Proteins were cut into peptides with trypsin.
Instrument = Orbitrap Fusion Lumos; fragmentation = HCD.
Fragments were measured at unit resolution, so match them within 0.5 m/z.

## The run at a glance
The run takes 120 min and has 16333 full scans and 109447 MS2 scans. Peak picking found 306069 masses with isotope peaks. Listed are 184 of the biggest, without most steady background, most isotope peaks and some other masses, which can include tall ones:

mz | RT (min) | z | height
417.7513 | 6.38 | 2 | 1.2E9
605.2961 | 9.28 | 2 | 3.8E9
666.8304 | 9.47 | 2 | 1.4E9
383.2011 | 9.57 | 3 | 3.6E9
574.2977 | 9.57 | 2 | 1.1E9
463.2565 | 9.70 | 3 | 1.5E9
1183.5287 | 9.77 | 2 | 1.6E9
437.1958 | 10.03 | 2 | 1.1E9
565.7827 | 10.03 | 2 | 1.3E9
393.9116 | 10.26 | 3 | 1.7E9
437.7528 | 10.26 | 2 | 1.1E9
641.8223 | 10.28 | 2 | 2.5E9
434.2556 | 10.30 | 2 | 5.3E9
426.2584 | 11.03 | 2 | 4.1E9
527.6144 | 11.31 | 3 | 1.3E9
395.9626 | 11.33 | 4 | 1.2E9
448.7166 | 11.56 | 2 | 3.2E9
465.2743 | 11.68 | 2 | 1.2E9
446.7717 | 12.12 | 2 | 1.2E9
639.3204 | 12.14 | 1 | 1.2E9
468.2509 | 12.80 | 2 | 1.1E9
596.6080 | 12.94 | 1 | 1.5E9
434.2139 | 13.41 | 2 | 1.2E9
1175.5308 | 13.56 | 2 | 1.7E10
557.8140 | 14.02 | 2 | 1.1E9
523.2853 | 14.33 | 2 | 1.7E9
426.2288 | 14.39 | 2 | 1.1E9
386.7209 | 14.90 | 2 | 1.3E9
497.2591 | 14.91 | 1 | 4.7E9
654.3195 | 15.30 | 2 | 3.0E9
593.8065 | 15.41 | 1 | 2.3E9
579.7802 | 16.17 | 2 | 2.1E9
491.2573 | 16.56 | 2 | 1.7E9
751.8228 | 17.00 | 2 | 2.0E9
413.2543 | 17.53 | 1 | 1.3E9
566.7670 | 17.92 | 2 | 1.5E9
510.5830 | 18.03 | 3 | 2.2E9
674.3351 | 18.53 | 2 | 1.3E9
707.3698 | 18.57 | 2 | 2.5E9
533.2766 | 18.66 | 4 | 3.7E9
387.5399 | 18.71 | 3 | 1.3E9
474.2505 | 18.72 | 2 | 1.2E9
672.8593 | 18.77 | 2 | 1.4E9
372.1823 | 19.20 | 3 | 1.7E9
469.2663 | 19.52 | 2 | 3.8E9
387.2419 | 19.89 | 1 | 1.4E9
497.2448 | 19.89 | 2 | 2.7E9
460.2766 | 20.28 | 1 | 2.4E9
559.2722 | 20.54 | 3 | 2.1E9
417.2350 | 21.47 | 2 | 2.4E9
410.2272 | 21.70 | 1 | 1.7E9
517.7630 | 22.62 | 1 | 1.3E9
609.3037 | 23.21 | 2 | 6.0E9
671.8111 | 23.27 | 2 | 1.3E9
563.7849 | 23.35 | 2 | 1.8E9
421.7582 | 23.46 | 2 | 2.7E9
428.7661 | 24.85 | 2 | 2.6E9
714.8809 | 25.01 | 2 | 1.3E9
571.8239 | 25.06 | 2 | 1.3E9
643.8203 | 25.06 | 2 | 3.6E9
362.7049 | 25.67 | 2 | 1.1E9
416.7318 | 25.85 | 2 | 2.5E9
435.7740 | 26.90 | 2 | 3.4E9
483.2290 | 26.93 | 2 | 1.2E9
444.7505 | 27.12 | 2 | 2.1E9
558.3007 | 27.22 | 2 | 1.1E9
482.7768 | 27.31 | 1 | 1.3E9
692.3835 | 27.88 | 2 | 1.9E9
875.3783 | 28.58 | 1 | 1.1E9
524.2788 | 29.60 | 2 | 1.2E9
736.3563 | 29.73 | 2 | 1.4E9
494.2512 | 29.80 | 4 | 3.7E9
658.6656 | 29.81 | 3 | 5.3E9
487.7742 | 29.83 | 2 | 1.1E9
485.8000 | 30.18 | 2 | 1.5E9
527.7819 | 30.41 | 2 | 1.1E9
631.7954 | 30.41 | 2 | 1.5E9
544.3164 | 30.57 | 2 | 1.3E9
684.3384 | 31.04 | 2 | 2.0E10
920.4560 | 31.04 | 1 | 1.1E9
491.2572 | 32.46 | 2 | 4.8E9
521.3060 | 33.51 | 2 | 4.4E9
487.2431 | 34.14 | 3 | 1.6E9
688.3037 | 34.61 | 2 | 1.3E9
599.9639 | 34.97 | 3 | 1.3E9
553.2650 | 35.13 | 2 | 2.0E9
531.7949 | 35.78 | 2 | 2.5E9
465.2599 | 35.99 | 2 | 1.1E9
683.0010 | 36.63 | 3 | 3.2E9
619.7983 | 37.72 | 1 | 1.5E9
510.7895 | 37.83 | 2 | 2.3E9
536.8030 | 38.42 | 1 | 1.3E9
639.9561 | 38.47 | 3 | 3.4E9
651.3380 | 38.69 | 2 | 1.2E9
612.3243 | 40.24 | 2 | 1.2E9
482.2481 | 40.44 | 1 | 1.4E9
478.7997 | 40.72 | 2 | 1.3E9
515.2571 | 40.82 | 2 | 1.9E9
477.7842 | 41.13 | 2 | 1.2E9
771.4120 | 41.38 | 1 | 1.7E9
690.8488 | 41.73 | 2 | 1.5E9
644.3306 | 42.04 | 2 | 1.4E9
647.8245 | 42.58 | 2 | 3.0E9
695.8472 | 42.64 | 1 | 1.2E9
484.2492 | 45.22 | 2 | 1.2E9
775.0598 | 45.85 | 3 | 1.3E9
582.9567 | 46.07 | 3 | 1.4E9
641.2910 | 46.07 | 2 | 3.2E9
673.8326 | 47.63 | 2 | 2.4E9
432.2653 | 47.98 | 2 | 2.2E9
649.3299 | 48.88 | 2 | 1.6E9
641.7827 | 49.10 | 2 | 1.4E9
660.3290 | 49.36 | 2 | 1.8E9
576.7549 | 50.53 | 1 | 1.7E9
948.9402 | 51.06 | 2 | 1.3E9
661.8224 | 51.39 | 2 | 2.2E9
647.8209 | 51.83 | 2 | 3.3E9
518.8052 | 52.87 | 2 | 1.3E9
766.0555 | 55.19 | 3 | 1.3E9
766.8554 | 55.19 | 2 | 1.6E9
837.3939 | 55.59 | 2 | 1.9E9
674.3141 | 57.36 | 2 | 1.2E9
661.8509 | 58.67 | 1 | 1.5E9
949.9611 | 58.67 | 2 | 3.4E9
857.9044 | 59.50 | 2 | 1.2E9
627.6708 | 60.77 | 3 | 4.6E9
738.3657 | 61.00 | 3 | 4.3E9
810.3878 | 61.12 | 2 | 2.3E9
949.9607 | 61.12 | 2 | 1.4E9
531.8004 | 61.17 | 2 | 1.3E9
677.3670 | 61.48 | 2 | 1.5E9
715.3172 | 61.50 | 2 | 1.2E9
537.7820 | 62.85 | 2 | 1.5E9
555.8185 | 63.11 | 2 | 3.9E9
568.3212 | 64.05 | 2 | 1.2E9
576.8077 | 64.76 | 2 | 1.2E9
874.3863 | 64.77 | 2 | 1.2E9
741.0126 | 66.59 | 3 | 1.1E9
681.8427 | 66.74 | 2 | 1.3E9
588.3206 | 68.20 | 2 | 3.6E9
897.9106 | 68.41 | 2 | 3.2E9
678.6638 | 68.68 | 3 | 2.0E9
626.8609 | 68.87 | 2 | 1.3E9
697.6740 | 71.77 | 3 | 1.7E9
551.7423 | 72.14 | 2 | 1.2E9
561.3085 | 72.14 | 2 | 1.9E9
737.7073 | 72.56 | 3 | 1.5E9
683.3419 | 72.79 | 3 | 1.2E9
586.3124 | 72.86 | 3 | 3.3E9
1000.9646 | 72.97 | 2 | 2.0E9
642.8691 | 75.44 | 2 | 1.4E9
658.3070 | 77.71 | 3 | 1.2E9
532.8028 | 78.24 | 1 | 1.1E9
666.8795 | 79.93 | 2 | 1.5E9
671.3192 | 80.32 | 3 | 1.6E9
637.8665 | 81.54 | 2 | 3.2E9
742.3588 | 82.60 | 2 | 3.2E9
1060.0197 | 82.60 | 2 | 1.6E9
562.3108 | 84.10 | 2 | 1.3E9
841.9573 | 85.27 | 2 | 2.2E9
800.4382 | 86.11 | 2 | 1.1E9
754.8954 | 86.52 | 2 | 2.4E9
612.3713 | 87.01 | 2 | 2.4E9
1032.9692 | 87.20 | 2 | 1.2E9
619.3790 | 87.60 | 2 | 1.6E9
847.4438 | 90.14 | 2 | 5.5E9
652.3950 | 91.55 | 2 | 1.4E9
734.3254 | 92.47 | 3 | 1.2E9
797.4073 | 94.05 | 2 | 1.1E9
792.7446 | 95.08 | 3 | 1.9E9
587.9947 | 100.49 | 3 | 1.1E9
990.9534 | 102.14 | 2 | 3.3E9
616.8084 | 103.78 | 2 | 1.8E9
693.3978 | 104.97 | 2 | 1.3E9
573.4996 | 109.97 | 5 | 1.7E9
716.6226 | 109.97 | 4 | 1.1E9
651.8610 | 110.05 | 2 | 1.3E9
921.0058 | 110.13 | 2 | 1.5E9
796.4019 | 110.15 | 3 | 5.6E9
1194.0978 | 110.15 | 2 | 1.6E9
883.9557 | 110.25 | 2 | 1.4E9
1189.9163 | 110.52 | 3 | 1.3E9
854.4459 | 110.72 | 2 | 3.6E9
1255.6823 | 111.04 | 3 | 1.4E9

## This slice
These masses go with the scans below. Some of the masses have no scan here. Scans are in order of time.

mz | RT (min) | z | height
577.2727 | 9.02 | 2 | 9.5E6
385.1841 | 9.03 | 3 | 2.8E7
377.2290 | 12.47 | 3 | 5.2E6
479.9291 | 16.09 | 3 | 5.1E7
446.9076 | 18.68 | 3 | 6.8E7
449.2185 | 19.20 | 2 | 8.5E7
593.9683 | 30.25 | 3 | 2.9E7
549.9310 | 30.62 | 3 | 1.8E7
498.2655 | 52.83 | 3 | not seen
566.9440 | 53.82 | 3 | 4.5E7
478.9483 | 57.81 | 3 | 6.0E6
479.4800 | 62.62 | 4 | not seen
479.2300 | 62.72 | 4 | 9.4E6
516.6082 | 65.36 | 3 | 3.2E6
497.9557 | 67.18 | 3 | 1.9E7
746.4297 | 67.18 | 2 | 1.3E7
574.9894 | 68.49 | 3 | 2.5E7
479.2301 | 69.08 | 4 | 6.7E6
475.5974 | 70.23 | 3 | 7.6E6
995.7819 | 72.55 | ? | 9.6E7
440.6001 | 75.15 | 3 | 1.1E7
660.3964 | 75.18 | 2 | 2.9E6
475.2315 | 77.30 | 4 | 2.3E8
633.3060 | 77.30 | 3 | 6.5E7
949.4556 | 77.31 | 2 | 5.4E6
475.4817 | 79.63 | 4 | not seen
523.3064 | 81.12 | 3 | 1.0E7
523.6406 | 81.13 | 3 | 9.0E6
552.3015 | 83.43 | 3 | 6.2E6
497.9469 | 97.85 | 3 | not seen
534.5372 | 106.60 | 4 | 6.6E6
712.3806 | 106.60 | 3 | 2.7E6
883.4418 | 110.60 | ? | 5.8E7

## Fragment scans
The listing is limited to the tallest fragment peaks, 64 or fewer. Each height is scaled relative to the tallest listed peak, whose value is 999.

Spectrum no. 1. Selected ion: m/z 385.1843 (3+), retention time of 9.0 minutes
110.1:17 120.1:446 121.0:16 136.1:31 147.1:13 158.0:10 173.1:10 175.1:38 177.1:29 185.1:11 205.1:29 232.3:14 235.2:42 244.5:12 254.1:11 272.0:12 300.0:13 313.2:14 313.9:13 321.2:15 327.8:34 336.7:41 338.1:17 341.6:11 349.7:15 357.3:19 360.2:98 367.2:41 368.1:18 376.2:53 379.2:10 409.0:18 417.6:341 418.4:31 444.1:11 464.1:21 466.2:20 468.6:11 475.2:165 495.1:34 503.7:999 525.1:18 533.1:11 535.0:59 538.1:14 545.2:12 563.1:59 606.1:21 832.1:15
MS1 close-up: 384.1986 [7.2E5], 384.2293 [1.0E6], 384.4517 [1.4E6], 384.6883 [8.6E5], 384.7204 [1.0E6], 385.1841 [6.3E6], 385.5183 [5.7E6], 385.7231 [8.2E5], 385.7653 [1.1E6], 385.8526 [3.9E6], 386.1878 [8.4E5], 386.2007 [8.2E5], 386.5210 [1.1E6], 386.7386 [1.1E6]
Peptide call: FGDDRPQYR (0.99)
Fragment annotation: y(8)^2 at 503.7, imm. F at 120.1, y(6)^2 at 417.6, y(7)^2 at 475.2, y(5)^2 at 360.2, y(4) at 563.1, y(1) at 175.1, imm. Y at 136.1, a(2) at 177.1, b(2) at 205.1, y(3) at 466.2

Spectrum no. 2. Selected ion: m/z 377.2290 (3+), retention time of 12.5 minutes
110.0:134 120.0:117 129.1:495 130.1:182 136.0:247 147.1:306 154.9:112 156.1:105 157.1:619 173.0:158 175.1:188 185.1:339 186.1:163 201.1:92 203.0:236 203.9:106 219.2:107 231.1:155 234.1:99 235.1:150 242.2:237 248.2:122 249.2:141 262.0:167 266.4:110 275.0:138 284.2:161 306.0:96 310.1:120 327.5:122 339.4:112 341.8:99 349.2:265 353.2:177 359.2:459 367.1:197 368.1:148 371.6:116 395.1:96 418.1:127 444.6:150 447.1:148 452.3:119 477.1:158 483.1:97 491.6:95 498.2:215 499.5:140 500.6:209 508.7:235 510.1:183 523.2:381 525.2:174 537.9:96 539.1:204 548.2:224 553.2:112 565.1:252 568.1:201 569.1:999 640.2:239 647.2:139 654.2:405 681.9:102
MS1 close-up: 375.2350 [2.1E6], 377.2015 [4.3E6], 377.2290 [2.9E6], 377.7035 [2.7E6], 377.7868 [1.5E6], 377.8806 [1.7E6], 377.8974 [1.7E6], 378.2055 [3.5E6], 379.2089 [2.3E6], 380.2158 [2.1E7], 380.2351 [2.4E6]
Peptide call: LKLQVTYHK (0.99)
Fragment annotation: y(1)-18 at 129.1, y(1) at 147.1, imm. Y at 136.0, b(2) or b(4)^2 at 242.2, y(8)^2 at 508.7, y(4) at 548.2, y(2) at 284.2, y(3) at 447.1, y(4)^2 at 275.0, imm. H at 110.0

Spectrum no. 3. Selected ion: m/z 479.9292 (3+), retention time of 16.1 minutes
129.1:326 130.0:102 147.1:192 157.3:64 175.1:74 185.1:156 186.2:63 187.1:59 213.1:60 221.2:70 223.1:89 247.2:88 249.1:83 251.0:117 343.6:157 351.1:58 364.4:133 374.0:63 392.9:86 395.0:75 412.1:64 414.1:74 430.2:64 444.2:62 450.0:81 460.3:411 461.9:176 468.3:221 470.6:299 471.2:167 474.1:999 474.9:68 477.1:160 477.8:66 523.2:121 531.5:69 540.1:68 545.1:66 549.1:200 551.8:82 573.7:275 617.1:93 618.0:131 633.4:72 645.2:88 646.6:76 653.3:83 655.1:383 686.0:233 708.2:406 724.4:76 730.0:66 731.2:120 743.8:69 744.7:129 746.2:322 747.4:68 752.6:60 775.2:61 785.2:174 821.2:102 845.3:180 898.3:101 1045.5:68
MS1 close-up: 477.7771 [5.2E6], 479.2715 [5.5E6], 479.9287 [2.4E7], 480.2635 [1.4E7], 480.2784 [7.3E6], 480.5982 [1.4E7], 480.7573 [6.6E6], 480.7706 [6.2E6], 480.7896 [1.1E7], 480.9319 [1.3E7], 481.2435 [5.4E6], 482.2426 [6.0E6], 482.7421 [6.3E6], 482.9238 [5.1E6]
Peptide call: KYTFLVHTEATK (0.99)
Fragment annotation: precursor-18^3 at 474.1, y(11)^2 at 655.1, y(1)-18 at 129.1, y(10)^2 at 573.7, y(6) at 686.0, y(5) at 549.1, y(1) at 147.1, y(7) at 785.2, y(6)^2 at 343.6, y(9)^2 at 523.2, y(8) at 898.3, b(3) or y(7)^2 at 392.9, b(5) at 653.3, y(8)^2 at 450.0, y(9) at 1045.5, b(4) at 540.1, y(4)-18 at 430.2

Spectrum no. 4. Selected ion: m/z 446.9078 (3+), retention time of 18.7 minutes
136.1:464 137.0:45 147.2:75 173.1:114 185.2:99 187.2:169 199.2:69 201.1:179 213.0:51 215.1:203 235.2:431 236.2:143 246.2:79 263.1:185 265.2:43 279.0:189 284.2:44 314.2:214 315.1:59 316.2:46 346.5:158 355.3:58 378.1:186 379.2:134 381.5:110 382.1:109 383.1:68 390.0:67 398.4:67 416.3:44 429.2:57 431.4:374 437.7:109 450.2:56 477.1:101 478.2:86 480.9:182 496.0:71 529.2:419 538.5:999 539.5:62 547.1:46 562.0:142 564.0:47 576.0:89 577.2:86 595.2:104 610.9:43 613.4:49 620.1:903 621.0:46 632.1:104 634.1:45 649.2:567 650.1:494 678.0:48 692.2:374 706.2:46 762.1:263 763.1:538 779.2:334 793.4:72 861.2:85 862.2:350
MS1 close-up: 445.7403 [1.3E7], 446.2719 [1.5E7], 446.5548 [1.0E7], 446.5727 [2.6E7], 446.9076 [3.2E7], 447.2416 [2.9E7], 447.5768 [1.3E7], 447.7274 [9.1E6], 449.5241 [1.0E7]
Peptide call: VYDVVISDGSRK at M+1 (0.99)
Fragment annotation: y(10)^2 at 538.5, y(11)^2 at 620.1, y(6) at 649.2, imm. Y at 136.1, y(8)^2 at 431.4, b(3) at 378.1, b(2) at 263.1, y(9)^2 at 480.9, y(5) at 562.0, y(7)^2 at 381.5, b(4) at 477.1, y(1) at 147.2, y(4)-18 at 429.2

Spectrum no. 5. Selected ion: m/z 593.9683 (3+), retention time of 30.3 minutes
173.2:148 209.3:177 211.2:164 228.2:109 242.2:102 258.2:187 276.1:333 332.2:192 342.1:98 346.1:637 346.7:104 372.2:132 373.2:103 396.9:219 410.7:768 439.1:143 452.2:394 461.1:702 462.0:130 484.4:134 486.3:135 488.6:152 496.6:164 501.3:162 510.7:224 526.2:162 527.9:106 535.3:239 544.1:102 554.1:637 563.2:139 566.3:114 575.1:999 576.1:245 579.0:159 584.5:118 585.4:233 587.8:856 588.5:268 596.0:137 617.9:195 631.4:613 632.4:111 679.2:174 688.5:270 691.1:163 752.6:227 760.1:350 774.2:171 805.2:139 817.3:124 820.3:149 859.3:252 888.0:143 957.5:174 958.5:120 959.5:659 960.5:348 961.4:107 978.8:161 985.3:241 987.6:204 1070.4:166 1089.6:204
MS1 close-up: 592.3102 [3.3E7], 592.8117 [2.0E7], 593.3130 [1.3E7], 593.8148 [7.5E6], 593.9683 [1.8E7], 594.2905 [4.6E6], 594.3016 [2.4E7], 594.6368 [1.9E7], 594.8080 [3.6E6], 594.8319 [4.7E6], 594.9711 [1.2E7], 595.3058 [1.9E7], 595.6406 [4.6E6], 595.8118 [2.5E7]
Peptide call: RAYYHETVEILEEK (0.99)
Fragment annotation: b(9)^2 at 575.1, precursor-18^3 at 587.8, b(6)^2 at 410.7, b(7)^2 at 461.1, b(5)^2 at 346.1, b(4) at 554.1, y(5) at 631.4, b(7)-18^2 at 452.2, y(6) at 760.1, y(2) at 276.1, b(11)^2 at 688.5, y(7) at 859.3, b(8)^2 at 510.7, y(9) at 1089.6, b(5) at 691.1, b(6) at 820.3, b(13)^2 at 817.3, b(9)-18^2 at 566.3, y(5) 13C at 632.4, b(2) at 228.2

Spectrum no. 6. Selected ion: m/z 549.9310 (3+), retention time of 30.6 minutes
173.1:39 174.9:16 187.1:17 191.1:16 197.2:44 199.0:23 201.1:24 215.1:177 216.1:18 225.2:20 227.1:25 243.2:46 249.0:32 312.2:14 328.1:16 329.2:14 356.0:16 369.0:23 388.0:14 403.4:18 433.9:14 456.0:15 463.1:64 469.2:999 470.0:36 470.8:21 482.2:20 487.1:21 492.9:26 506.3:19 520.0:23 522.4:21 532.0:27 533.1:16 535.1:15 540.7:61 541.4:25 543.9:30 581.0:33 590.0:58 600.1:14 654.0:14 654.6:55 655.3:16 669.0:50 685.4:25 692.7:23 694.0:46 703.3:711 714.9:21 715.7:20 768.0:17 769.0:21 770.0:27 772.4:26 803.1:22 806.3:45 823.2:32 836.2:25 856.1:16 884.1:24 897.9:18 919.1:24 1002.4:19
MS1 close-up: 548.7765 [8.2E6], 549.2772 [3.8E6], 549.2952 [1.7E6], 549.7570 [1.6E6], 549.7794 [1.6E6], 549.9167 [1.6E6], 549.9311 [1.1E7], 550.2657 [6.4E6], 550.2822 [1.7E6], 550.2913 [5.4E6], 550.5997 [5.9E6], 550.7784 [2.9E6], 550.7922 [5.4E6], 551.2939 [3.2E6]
Peptide call: EIPEEMIHEEVHR (0.99)
Fragment annotation: b(4) at 469.2, y(11)^2 at 703.3, a(2) at 215.1, b(11)^2 at 669.0, b(2) at 243.2, y(6) at 806.3, b(4) 13C at 470.0

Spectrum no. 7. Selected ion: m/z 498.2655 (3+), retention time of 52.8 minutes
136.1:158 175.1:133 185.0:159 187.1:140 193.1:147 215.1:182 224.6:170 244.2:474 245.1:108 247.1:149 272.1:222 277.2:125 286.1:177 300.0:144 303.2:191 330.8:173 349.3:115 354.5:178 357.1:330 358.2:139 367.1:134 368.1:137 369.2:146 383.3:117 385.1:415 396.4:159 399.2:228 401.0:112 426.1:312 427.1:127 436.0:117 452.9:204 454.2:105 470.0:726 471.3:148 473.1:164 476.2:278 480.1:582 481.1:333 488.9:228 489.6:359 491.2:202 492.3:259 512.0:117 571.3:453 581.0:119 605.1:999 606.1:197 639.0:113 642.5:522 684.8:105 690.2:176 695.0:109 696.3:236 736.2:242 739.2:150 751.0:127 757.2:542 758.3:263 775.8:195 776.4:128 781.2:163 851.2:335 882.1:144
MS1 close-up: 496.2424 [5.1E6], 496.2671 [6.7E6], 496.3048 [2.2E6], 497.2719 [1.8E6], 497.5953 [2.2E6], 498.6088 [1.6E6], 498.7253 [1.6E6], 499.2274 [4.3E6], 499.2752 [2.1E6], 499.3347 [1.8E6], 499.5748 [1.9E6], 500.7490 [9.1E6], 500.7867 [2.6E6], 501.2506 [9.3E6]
Peptide call: YRGVEMDATLLPK (0.99)
Fragment annotation: b(5) at 605.1, y(4) at 470.0, y(7) at 757.2, y(6) at 642.5, y(2) at 244.2, y(5) at 571.3, b(7) at 851.2, y(3) at 357.1, b(7)^2 at 426.1, b(4) at 476.2, y(7) 13C at 758.3, precursor-18^3 at 492.3, b(6) at 736.2, b(5) 13C at 606.1, b(9)^2 at 512.0

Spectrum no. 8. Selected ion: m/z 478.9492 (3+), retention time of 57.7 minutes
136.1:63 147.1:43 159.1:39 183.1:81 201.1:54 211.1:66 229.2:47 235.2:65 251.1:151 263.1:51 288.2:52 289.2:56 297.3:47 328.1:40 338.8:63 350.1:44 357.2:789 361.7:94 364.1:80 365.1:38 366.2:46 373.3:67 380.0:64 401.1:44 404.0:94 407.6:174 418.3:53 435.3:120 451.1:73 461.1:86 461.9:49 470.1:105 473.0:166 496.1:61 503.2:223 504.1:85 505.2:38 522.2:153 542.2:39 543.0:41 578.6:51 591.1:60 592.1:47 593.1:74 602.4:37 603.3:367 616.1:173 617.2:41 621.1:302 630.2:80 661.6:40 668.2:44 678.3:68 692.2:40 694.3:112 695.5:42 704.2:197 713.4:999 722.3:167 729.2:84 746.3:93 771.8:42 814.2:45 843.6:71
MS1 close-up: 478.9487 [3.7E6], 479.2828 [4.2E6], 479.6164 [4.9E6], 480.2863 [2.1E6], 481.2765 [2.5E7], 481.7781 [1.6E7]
Peptide call: IHLASVTPLVDAAK (0.99)
Fragment annotation: y(7) at 713.4, y(7)^2 at 357.2, b(6)-18 at 603.3, b(6) at 621.1, y(5) at 503.2, y(8)^2 at 407.6, y(6) at 616.1, b(7) at 722.3, precursor-18^3 at 473.0, b(5) at 522.2, b(2) at 251.1, b(4) at 435.3, b(7)^2 at 361.7, y(4) at 404.0, y(5) 13C at 504.1, b(3)^2 at 183.1, b(3) at 364.1, y(3) at 289.2, y(1) at 147.1, y(6) 13C at 617.2

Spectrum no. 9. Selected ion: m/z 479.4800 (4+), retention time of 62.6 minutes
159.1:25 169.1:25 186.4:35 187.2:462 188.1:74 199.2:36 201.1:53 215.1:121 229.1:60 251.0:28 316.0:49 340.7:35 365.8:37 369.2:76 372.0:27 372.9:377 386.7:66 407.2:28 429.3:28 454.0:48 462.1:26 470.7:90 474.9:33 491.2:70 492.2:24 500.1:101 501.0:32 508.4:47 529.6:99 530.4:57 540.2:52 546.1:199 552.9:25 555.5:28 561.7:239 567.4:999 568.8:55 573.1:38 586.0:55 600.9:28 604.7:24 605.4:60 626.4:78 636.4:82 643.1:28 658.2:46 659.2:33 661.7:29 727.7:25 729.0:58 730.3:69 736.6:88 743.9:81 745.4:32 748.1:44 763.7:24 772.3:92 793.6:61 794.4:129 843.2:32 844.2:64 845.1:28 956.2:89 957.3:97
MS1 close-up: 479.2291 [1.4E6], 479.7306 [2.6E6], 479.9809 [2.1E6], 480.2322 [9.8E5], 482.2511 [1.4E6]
Peptide call: TIIDSLHEFNPM(ox)MGHR at M+1 (0.80); else TIIDSLHEFNPMM(ox)GHR at M+1 (0.20)
Fragment annotation (top candidate): y(14)^3 or y(9)^2 at 567.4, a(2) at 187.2, y(6)^2 or y(9)-18^3 at 372.9, b(2) at 215.1, y(4) at 500.1, y(13)^3 at 529.6, y(12)^2 at 736.6, y(10)^2 at 636.4, y(6) at 743.9, y(3) at 369.2, y(4) 13C at 501.0

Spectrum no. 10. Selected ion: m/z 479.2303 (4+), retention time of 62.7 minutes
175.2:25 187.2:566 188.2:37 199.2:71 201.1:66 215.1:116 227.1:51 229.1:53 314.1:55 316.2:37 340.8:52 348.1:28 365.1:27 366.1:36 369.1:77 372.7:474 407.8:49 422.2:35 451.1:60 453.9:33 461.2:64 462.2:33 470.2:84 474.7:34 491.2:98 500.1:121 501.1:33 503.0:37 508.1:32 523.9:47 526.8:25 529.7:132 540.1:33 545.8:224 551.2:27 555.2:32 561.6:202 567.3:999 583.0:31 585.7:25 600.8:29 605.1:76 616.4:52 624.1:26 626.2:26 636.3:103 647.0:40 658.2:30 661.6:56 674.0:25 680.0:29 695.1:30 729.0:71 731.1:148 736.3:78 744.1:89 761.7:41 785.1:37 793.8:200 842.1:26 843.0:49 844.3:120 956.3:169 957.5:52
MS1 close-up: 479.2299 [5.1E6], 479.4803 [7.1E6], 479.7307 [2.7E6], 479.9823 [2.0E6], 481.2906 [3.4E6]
Peptide call: TIIDSLHEFNPM(ox)MGHR (0.70); else TIIDSLHEFNPMM(ox)GHR (0.25)
Fragment annotation (top candidate): y(14)^3 or y(9)^2 at 567.3, a(2) at 187.2, y(6)^2 at 372.7, y(13)^2 at 793.8, y(13)^3 at 529.7, y(4) at 500.1, b(2) at 215.1, y(10)^2 at 636.3, y(12)^3 at 491.2, y(6) at 744.1, y(12)^2 at 736.3, y(3) at 369.1, y(5) at 647.0, y(4) 13C at 501.1, b(10)^2 at 585.7

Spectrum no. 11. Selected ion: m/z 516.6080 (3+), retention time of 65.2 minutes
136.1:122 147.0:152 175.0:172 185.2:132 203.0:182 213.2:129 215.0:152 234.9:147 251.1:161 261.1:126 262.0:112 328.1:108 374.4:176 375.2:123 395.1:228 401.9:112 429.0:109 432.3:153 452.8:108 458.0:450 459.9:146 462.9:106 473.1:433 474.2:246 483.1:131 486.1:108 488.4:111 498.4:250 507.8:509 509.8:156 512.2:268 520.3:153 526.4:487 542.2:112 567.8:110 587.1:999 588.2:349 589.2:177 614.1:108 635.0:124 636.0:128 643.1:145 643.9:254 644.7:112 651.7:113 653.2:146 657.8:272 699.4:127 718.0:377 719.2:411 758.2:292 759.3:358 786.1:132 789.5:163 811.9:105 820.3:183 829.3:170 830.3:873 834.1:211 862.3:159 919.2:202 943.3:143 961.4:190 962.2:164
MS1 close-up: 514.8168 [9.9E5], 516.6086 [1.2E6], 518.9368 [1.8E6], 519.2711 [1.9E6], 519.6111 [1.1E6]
Peptide call: RGIMEMADGIVINK at M+1 (0.99)
Fragment annotation: b(5) or b(11)^2 at 587.1, b(4) at 458.0, y(4) at 473.1, y(7) at 758.2, b(12)^2 at 643.9, b(7)^2 at 395.1, y(8) at 829.3, y(1) at 147.0, y(2) at 261.1, b(8)^2 at 452.8

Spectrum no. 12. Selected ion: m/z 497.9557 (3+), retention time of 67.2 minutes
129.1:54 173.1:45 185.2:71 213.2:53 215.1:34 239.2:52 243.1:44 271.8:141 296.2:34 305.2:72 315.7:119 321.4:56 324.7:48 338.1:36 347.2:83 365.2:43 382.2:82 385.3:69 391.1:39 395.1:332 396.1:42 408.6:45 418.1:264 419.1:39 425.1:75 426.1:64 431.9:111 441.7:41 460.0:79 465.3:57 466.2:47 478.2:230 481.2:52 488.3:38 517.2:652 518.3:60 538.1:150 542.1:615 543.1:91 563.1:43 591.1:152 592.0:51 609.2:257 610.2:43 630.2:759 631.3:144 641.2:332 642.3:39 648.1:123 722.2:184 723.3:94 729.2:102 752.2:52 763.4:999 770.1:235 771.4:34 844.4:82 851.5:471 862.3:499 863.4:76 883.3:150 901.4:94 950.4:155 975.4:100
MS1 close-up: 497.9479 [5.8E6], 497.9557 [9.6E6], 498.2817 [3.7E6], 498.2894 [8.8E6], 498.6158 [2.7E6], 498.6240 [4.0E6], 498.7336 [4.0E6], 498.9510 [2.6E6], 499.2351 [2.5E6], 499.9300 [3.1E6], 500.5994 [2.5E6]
Peptide call: RYASIGDVIVATVK (0.99)
Fragment annotation: b(7) at 763.4, y(6) at 630.2, y(5) at 517.2, b(8) at 862.3, y(4) at 418.1, b(4) at 478.2, b(5) at 591.1, b(10)^2 at 538.1, y(6) 13C at 631.3, b(6) at 648.1, y(6)^2 or b(6)-18^2 at 315.7, b(8)^2 at 431.9, y(7) at 729.2, b(9) at 975.4, y(9) at 901.4, y(3) at 347.2, b(7)^2 at 382.2, y(8) at 844.4, b(4)-18 at 460.0, b(8) 13C at 863.4, y(5) 13C at 518.3, b(5) 13C at 592.0, y(7)^2 at 365.2, y(4) 13C at 419.1, b(3) at 391.1, b(9)^2 at 488.3

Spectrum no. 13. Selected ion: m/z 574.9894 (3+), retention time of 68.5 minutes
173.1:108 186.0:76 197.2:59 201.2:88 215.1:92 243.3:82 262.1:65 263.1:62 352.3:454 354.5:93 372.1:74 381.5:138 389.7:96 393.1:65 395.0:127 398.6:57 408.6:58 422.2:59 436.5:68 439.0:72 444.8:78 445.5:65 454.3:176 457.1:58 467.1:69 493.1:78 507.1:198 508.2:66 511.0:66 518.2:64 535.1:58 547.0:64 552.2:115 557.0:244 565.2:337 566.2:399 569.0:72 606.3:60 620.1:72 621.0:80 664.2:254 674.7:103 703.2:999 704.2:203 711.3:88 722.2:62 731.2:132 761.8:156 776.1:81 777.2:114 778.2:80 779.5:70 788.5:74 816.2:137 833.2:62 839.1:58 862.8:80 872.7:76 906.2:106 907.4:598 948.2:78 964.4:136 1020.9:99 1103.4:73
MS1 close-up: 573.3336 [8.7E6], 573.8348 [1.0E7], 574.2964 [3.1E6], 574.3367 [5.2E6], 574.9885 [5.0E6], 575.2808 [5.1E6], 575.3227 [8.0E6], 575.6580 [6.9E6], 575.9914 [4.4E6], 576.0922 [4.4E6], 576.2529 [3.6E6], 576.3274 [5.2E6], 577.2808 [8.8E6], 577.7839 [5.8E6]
Peptide call: LHEIQTGQLPALFQK (0.99)
Fragment annotation: y(6) at 703.2, b(8) at 907.4, y(6)^2 or a(3) at 352.3, y(6) 13C at 704.2, b(8)^2 at 454.3, y(7) at 816.2, y(10)^2 at 552.2, b(5) at 621.0, b(4) at 493.1, precursor-18^3 at 569.0, y(4)-17 at 518.2, b(6) at 722.2, y(5) at 606.3, y(3) at 422.2, y(4) at 535.1, y(7)^2 at 408.6

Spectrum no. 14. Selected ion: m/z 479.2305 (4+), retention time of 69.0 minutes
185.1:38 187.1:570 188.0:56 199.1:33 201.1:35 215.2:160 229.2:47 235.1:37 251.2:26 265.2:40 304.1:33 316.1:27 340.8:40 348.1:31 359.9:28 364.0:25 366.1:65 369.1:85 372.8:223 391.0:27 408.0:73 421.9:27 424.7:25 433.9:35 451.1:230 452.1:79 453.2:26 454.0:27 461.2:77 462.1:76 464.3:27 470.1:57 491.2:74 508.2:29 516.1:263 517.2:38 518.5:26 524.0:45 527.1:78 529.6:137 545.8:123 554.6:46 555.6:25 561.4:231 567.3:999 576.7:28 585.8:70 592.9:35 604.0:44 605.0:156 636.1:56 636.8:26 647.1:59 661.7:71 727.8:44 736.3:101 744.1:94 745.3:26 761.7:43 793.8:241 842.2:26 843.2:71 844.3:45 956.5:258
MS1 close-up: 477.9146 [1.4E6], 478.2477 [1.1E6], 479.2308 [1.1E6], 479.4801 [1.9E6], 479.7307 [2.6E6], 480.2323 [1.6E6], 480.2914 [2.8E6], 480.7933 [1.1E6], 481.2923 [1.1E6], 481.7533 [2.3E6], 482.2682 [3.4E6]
Peptide call: TIIDSLHEFNPMM(ox)GHR (0.80); else TIIDSLHEFNPM(ox)MGHR (0.20)
Fragment annotation (top candidate): y(14)^3 at 567.3, a(2) at 187.1, y(4) at 516.1, y(13)^2 at 793.8, y(14)-18^3 at 561.4, y(6)^2 at 372.8, b(2) at 215.2, y(15)^3 at 605.0, y(13)^3 at 529.6, y(12)^2 at 736.3, y(6) at 744.1, y(3) at 369.1, b(10)^2 at 585.8, y(5) at 647.1, y(4) 13C at 517.2, y(6) 13C at 745.3

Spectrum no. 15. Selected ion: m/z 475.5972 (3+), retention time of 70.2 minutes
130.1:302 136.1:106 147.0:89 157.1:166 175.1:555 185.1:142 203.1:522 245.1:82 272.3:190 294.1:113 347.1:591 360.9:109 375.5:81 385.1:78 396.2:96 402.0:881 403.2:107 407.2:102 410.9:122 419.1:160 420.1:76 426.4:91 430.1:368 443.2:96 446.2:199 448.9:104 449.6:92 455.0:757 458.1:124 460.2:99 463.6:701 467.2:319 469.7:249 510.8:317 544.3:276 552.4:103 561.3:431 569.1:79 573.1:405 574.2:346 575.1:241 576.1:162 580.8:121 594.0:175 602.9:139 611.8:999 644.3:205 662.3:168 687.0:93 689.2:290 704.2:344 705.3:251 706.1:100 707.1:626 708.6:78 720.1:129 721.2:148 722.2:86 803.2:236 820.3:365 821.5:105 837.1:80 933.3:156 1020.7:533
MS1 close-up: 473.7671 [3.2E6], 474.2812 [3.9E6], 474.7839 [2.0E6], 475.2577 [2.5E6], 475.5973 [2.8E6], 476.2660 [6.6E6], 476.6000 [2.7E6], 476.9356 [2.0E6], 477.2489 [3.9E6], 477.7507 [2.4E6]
Peptide call: TTTTSLIYHIFK (0.99)
Fragment annotation: y(10)^2 at 611.8, y(5) at 707.1, a(2) at 175.1, y(8) at 1020.7, b(2) at 203.1, y(9)^2 at 561.3, y(6) at 820.3, y(7)^2 at 467.2, y(8)^2 at 510.8, y(4) at 544.3, precursor-18^3 at 469.7, y(11)^2 at 662.3, y(7) at 933.3, b(2)-18 at 185.1, y(6)^2 at 410.9, y(2) at 294.1, imm. Y at 136.1, y(6) 13C at 821.5, y(3) at 407.2, y(1) at 147.0

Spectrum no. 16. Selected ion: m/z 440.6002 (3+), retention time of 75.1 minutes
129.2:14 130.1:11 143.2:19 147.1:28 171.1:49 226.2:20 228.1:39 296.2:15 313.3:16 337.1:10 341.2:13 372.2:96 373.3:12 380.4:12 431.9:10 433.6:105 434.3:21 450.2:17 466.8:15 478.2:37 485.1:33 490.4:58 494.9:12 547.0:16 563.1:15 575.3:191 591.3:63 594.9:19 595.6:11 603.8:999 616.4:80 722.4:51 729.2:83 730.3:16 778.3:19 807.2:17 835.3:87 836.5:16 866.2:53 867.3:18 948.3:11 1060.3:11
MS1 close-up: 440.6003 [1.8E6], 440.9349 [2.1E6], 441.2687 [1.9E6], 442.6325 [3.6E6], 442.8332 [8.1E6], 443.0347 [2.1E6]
Peptide call: LGGLLHIMLPQK (0.99)
Fragment annotation: y(11)^2 at 603.8, y(10)^2 at 575.3, y(7)^2 at 433.6, y(3) at 372.2, b(8) at 835.3, y(6) at 729.2, y(5) at 616.4, b(6) at 591.3, y(8)^2 at 490.4, y(7) at 866.2, b(2) at 171.1, b(3) at 228.1, y(4) at 485.1, y(1) at 147.1, y(7) 13C at 867.3, y(6) 13C at 730.3, y(3) 13C at 373.3

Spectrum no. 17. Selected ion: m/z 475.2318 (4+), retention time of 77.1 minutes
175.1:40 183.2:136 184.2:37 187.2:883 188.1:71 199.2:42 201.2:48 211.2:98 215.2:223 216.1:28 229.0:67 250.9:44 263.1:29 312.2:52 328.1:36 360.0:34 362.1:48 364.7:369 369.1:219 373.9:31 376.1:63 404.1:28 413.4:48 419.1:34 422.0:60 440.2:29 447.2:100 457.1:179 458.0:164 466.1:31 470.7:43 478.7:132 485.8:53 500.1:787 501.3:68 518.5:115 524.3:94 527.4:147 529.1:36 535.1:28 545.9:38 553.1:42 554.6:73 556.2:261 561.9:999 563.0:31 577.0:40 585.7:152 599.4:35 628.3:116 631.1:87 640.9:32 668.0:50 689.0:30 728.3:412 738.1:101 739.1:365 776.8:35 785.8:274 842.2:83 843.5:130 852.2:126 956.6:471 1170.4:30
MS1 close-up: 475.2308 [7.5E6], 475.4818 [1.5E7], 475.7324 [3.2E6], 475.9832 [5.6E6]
Peptide call: TIIDSLHEFNPMMGHR (0.99)
Fragment annotation: y(14)^3 at 561.9, a(2) at 187.2, y(4) at 500.1, y(6) at 728.3, y(6)^2 at 364.7, y(13)^2 at 785.8, y(14)-18^3 or y(14)-17^3 at 556.2, b(2) at 215.2, y(3) at 369.1, y(11)^3 at 457.1, b(10)^2 at 585.7, y(10)^2 at 628.3, y(13)^3 at 524.3, y(5) at 631.1, y(7) or y(14)^2 at 842.2, y(4) 13C at 501.3, y(2) at 312.2, y(1) at 175.1, b(3) at 328.1, b(10) at 1170.4

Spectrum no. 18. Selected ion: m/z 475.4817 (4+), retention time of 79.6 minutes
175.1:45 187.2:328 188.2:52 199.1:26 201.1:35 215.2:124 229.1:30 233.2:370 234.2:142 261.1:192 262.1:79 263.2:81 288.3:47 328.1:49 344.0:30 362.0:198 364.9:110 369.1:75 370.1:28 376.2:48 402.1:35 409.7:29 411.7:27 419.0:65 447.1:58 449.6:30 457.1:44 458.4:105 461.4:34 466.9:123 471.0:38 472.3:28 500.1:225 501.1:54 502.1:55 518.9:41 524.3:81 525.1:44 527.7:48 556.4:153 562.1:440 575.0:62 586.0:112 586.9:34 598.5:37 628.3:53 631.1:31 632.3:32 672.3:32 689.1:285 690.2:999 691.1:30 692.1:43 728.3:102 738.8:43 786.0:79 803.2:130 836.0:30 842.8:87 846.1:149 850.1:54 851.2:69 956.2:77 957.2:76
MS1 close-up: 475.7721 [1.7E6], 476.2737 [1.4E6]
Peptide call: TIIDSLHEFNPMMGHR at M+1 (0.99)
Fragment annotation: y(14)^3 at 562.1, a(2) at 187.2, y(4) at 500.1, b(2) at 215.2, b(10)^2 at 586.0, y(6)^2 at 364.9, y(6) at 728.3, y(14)^2 at 842.8, y(13)^3 at 524.3, y(3) at 369.1, y(4) 13C at 501.1, y(10)^2 at 628.3, b(3) at 328.1, y(1) at 175.1

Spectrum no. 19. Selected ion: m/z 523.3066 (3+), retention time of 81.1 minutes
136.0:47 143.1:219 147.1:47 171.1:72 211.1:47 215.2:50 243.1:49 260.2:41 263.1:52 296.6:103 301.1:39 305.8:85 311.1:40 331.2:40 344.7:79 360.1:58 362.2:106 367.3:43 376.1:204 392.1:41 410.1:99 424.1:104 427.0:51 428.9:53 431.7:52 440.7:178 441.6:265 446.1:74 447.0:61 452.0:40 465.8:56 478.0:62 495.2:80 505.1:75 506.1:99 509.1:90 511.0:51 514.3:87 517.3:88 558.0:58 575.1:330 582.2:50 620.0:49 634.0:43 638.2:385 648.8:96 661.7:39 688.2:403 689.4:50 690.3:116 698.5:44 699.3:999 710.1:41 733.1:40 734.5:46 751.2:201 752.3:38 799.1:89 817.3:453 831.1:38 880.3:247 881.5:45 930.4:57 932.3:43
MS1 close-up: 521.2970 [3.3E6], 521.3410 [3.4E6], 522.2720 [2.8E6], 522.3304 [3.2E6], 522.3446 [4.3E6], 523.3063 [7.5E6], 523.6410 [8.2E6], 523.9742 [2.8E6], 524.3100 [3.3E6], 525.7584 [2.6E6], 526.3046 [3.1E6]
Peptide call: GLTRPILEIEDAIK (0.99)
Fragment annotation: y(12)^2 at 699.3, y(7) at 817.3, y(6) at 688.2, b(6) at 638.2, y(5) at 575.1, b(8) at 880.3, b(7)^2 at 376.1, b(7) at 751.2, b(8)^2 at 440.7, y(12)-18^2 at 690.3, b(4)-18 at 410.1, y(11)^2 at 648.8, precursor-18^3 at 517.3, y(4) at 446.1, y(8) at 930.4, y(6) 13C at 689.4, b(8) 13C at 881.5, y(3) at 331.2, b(7) 13C at 752.3

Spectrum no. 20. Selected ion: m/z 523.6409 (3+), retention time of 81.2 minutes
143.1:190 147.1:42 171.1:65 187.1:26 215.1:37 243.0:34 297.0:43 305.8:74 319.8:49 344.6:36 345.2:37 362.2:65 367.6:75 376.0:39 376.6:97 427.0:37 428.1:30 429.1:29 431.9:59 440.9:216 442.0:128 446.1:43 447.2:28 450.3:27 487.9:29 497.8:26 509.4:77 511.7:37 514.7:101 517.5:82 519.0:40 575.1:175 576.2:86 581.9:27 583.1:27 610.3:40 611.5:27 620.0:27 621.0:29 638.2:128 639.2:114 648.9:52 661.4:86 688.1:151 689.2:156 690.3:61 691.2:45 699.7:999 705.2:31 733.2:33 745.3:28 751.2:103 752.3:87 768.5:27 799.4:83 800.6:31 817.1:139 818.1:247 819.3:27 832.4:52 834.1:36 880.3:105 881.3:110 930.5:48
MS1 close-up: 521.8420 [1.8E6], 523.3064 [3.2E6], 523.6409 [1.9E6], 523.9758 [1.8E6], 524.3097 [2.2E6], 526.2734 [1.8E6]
Peptide call: GLTRPILEIEDAIK at M+1 (0.99)
Fragment annotation: y(12)^2 at 699.7, b(8)^2 at 440.9, y(5) at 575.1, y(6) at 688.1, y(7) at 817.1, b(6) at 638.2, b(8) at 880.3, b(7) at 751.2, b(7)^2 at 376.6, y(5) 13C at 576.2, precursor-18^3 at 517.5, b(2) at 171.1, y(11)^2 at 648.9, y(8) at 930.5, y(4) at 446.1

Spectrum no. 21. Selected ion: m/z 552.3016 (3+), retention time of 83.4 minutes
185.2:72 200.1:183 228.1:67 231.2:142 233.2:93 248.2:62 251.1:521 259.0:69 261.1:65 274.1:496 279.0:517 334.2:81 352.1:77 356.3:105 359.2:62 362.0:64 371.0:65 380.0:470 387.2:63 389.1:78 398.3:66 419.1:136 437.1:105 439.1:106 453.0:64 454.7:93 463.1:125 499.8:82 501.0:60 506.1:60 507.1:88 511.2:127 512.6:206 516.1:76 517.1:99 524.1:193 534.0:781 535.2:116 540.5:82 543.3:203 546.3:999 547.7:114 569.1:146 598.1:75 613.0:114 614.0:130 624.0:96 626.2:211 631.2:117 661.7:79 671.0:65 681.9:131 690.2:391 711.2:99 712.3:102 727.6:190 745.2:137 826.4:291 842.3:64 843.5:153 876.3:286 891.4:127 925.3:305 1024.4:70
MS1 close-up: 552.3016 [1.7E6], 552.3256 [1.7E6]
Peptide call: QFGANLVVDSLINHK (0.99)
Fragment annotation: precursor-18^3 at 546.3, y(10)^3 or y(3)-18 at 380.0, y(13)^2 at 690.2, y(8) at 925.3, y(7) at 826.4, y(11)^2 at 626.2, y(9)^2 at 512.6, y(10)^2 at 569.1, y(4) at 511.2, y(8)^2 at 463.1, b(6) at 631.2, y(6)^2 at 356.3, b(7)-18 at 712.3, y(6) at 711.2, y(12)^2 at 661.7, b(10)^2 at 516.1, y(9) at 1024.4, b(2)-17 at 259.0, y(3) at 398.3, b(4)-17 at 387.2, a(2) at 248.2

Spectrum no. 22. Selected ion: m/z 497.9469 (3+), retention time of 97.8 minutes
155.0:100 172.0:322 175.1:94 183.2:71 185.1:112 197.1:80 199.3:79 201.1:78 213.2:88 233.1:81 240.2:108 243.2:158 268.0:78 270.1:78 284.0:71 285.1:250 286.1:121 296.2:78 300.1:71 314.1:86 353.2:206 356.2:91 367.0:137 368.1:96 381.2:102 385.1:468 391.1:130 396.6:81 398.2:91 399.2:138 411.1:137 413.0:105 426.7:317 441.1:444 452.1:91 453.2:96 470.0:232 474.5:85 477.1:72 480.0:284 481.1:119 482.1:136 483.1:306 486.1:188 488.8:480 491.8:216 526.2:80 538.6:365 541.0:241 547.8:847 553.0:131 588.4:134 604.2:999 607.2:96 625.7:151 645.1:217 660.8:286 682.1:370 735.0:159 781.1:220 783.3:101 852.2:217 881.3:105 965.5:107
Peptide call: GNLLELAVEAAHVR (0.99)
Fragment annotation: y(11)^2 at 604.2, y(10)^2 at 547.8, y(12)^3 at 441.1, y(6) at 682.1, b(2) at 172.0, y(8)^2 at 426.7, y(9)^2 at 483.1, y(12)^2 at 660.8, b(3) at 285.1, b(11)^2 at 541.0, b(9)^2 at 470.0, y(7) at 781.1, y(8) at 852.2, precursor-18^3 at 491.8, y(3) at 411.1, y(4) at 482.1, y(5) at 553.0, y(7)^2 at 391.1, y(9) at 965.5, b(4) at 398.2, b(7)^2 at 356.2, b(3)-17 at 268.0

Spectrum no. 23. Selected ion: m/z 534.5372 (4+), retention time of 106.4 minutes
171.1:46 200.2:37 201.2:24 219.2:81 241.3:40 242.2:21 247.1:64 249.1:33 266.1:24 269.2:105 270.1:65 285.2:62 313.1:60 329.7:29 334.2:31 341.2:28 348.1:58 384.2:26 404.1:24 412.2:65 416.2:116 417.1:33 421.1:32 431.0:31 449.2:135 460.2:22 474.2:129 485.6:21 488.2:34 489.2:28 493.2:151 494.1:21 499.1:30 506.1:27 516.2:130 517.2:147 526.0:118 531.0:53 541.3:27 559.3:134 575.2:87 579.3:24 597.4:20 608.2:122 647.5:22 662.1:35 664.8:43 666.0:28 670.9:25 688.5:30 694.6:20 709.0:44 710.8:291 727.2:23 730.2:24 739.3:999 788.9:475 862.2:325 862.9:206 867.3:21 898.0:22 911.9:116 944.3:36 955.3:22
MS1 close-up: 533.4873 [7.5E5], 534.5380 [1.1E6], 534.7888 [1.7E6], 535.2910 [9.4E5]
Peptide call: AAGLVFVGPELHHLDIFGDK (0.99)
Fragment annotation: y(13)^2 at 739.3, y(14)^2 at 788.9, y(15)^2 at 862.2, y(12)^2 at 710.8, y(13)^3 at 493.2, y(4)-17 at 449.2, b(6) at 559.3, y(12)^3 at 474.2, y(16)^2 at 911.9, y(15)^3 at 575.2, b(5) at 412.2, b(4) at 313.1, b(3) at 200.2, y(8) at 944.3, y(5) at 579.3

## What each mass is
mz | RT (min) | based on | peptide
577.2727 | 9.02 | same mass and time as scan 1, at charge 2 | FGDDRPQYR
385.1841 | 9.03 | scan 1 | FGDDRPQYR
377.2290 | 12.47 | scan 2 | LKLQVTYHK
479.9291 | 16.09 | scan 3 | KYTFLVHTEATK
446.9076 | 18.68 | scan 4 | VYDVVISDGSRK at M+1
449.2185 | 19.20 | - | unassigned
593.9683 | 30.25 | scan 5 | RAYYHETVEILEEK
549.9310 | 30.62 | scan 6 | EIPEEMIHEEVHR
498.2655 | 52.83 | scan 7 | YRGVEMDATLLPK
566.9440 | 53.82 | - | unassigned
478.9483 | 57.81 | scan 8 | IHLASVTPLVDAAK
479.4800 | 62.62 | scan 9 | TIIDSLHEFNPM(ox)MGHR at M+1 (site uncertain)
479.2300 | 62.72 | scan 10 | TIIDSLHEFNPM(ox)MGHR (site uncertain)
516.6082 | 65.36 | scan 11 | RGIMEMADGIVINK at M+1
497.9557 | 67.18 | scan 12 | RYASIGDVIVATVK
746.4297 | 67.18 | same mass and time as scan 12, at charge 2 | RYASIGDVIVATVK
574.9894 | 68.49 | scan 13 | LHEIQTGQLPALFQK
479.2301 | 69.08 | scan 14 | TIIDSLHEFNPMM(ox)GHR (site uncertain)
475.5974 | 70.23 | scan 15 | TTTTSLIYHIFK
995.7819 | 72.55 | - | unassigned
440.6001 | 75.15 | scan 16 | LGGLLHIMLPQK
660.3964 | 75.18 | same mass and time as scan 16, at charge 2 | LGGLLHIMLPQK
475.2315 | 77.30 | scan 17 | TIIDSLHEFNPMMGHR
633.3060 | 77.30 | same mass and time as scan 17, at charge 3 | TIIDSLHEFNPMMGHR
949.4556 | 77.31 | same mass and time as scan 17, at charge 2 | TIIDSLHEFNPMMGHR
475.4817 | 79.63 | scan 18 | TIIDSLHEFNPMMGHR at M+1
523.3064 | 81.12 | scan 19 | GLTRPILEIEDAIK
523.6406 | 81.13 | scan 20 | GLTRPILEIEDAIK at M+1
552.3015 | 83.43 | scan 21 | QFGANLVVDSLINHK
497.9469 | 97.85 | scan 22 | GNLLELAVEAAHVR
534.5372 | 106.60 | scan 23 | AAGLVFVGPELHHLDIFGDK
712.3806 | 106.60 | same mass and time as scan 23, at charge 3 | AAGLVFVGPELHHLDIFGDK
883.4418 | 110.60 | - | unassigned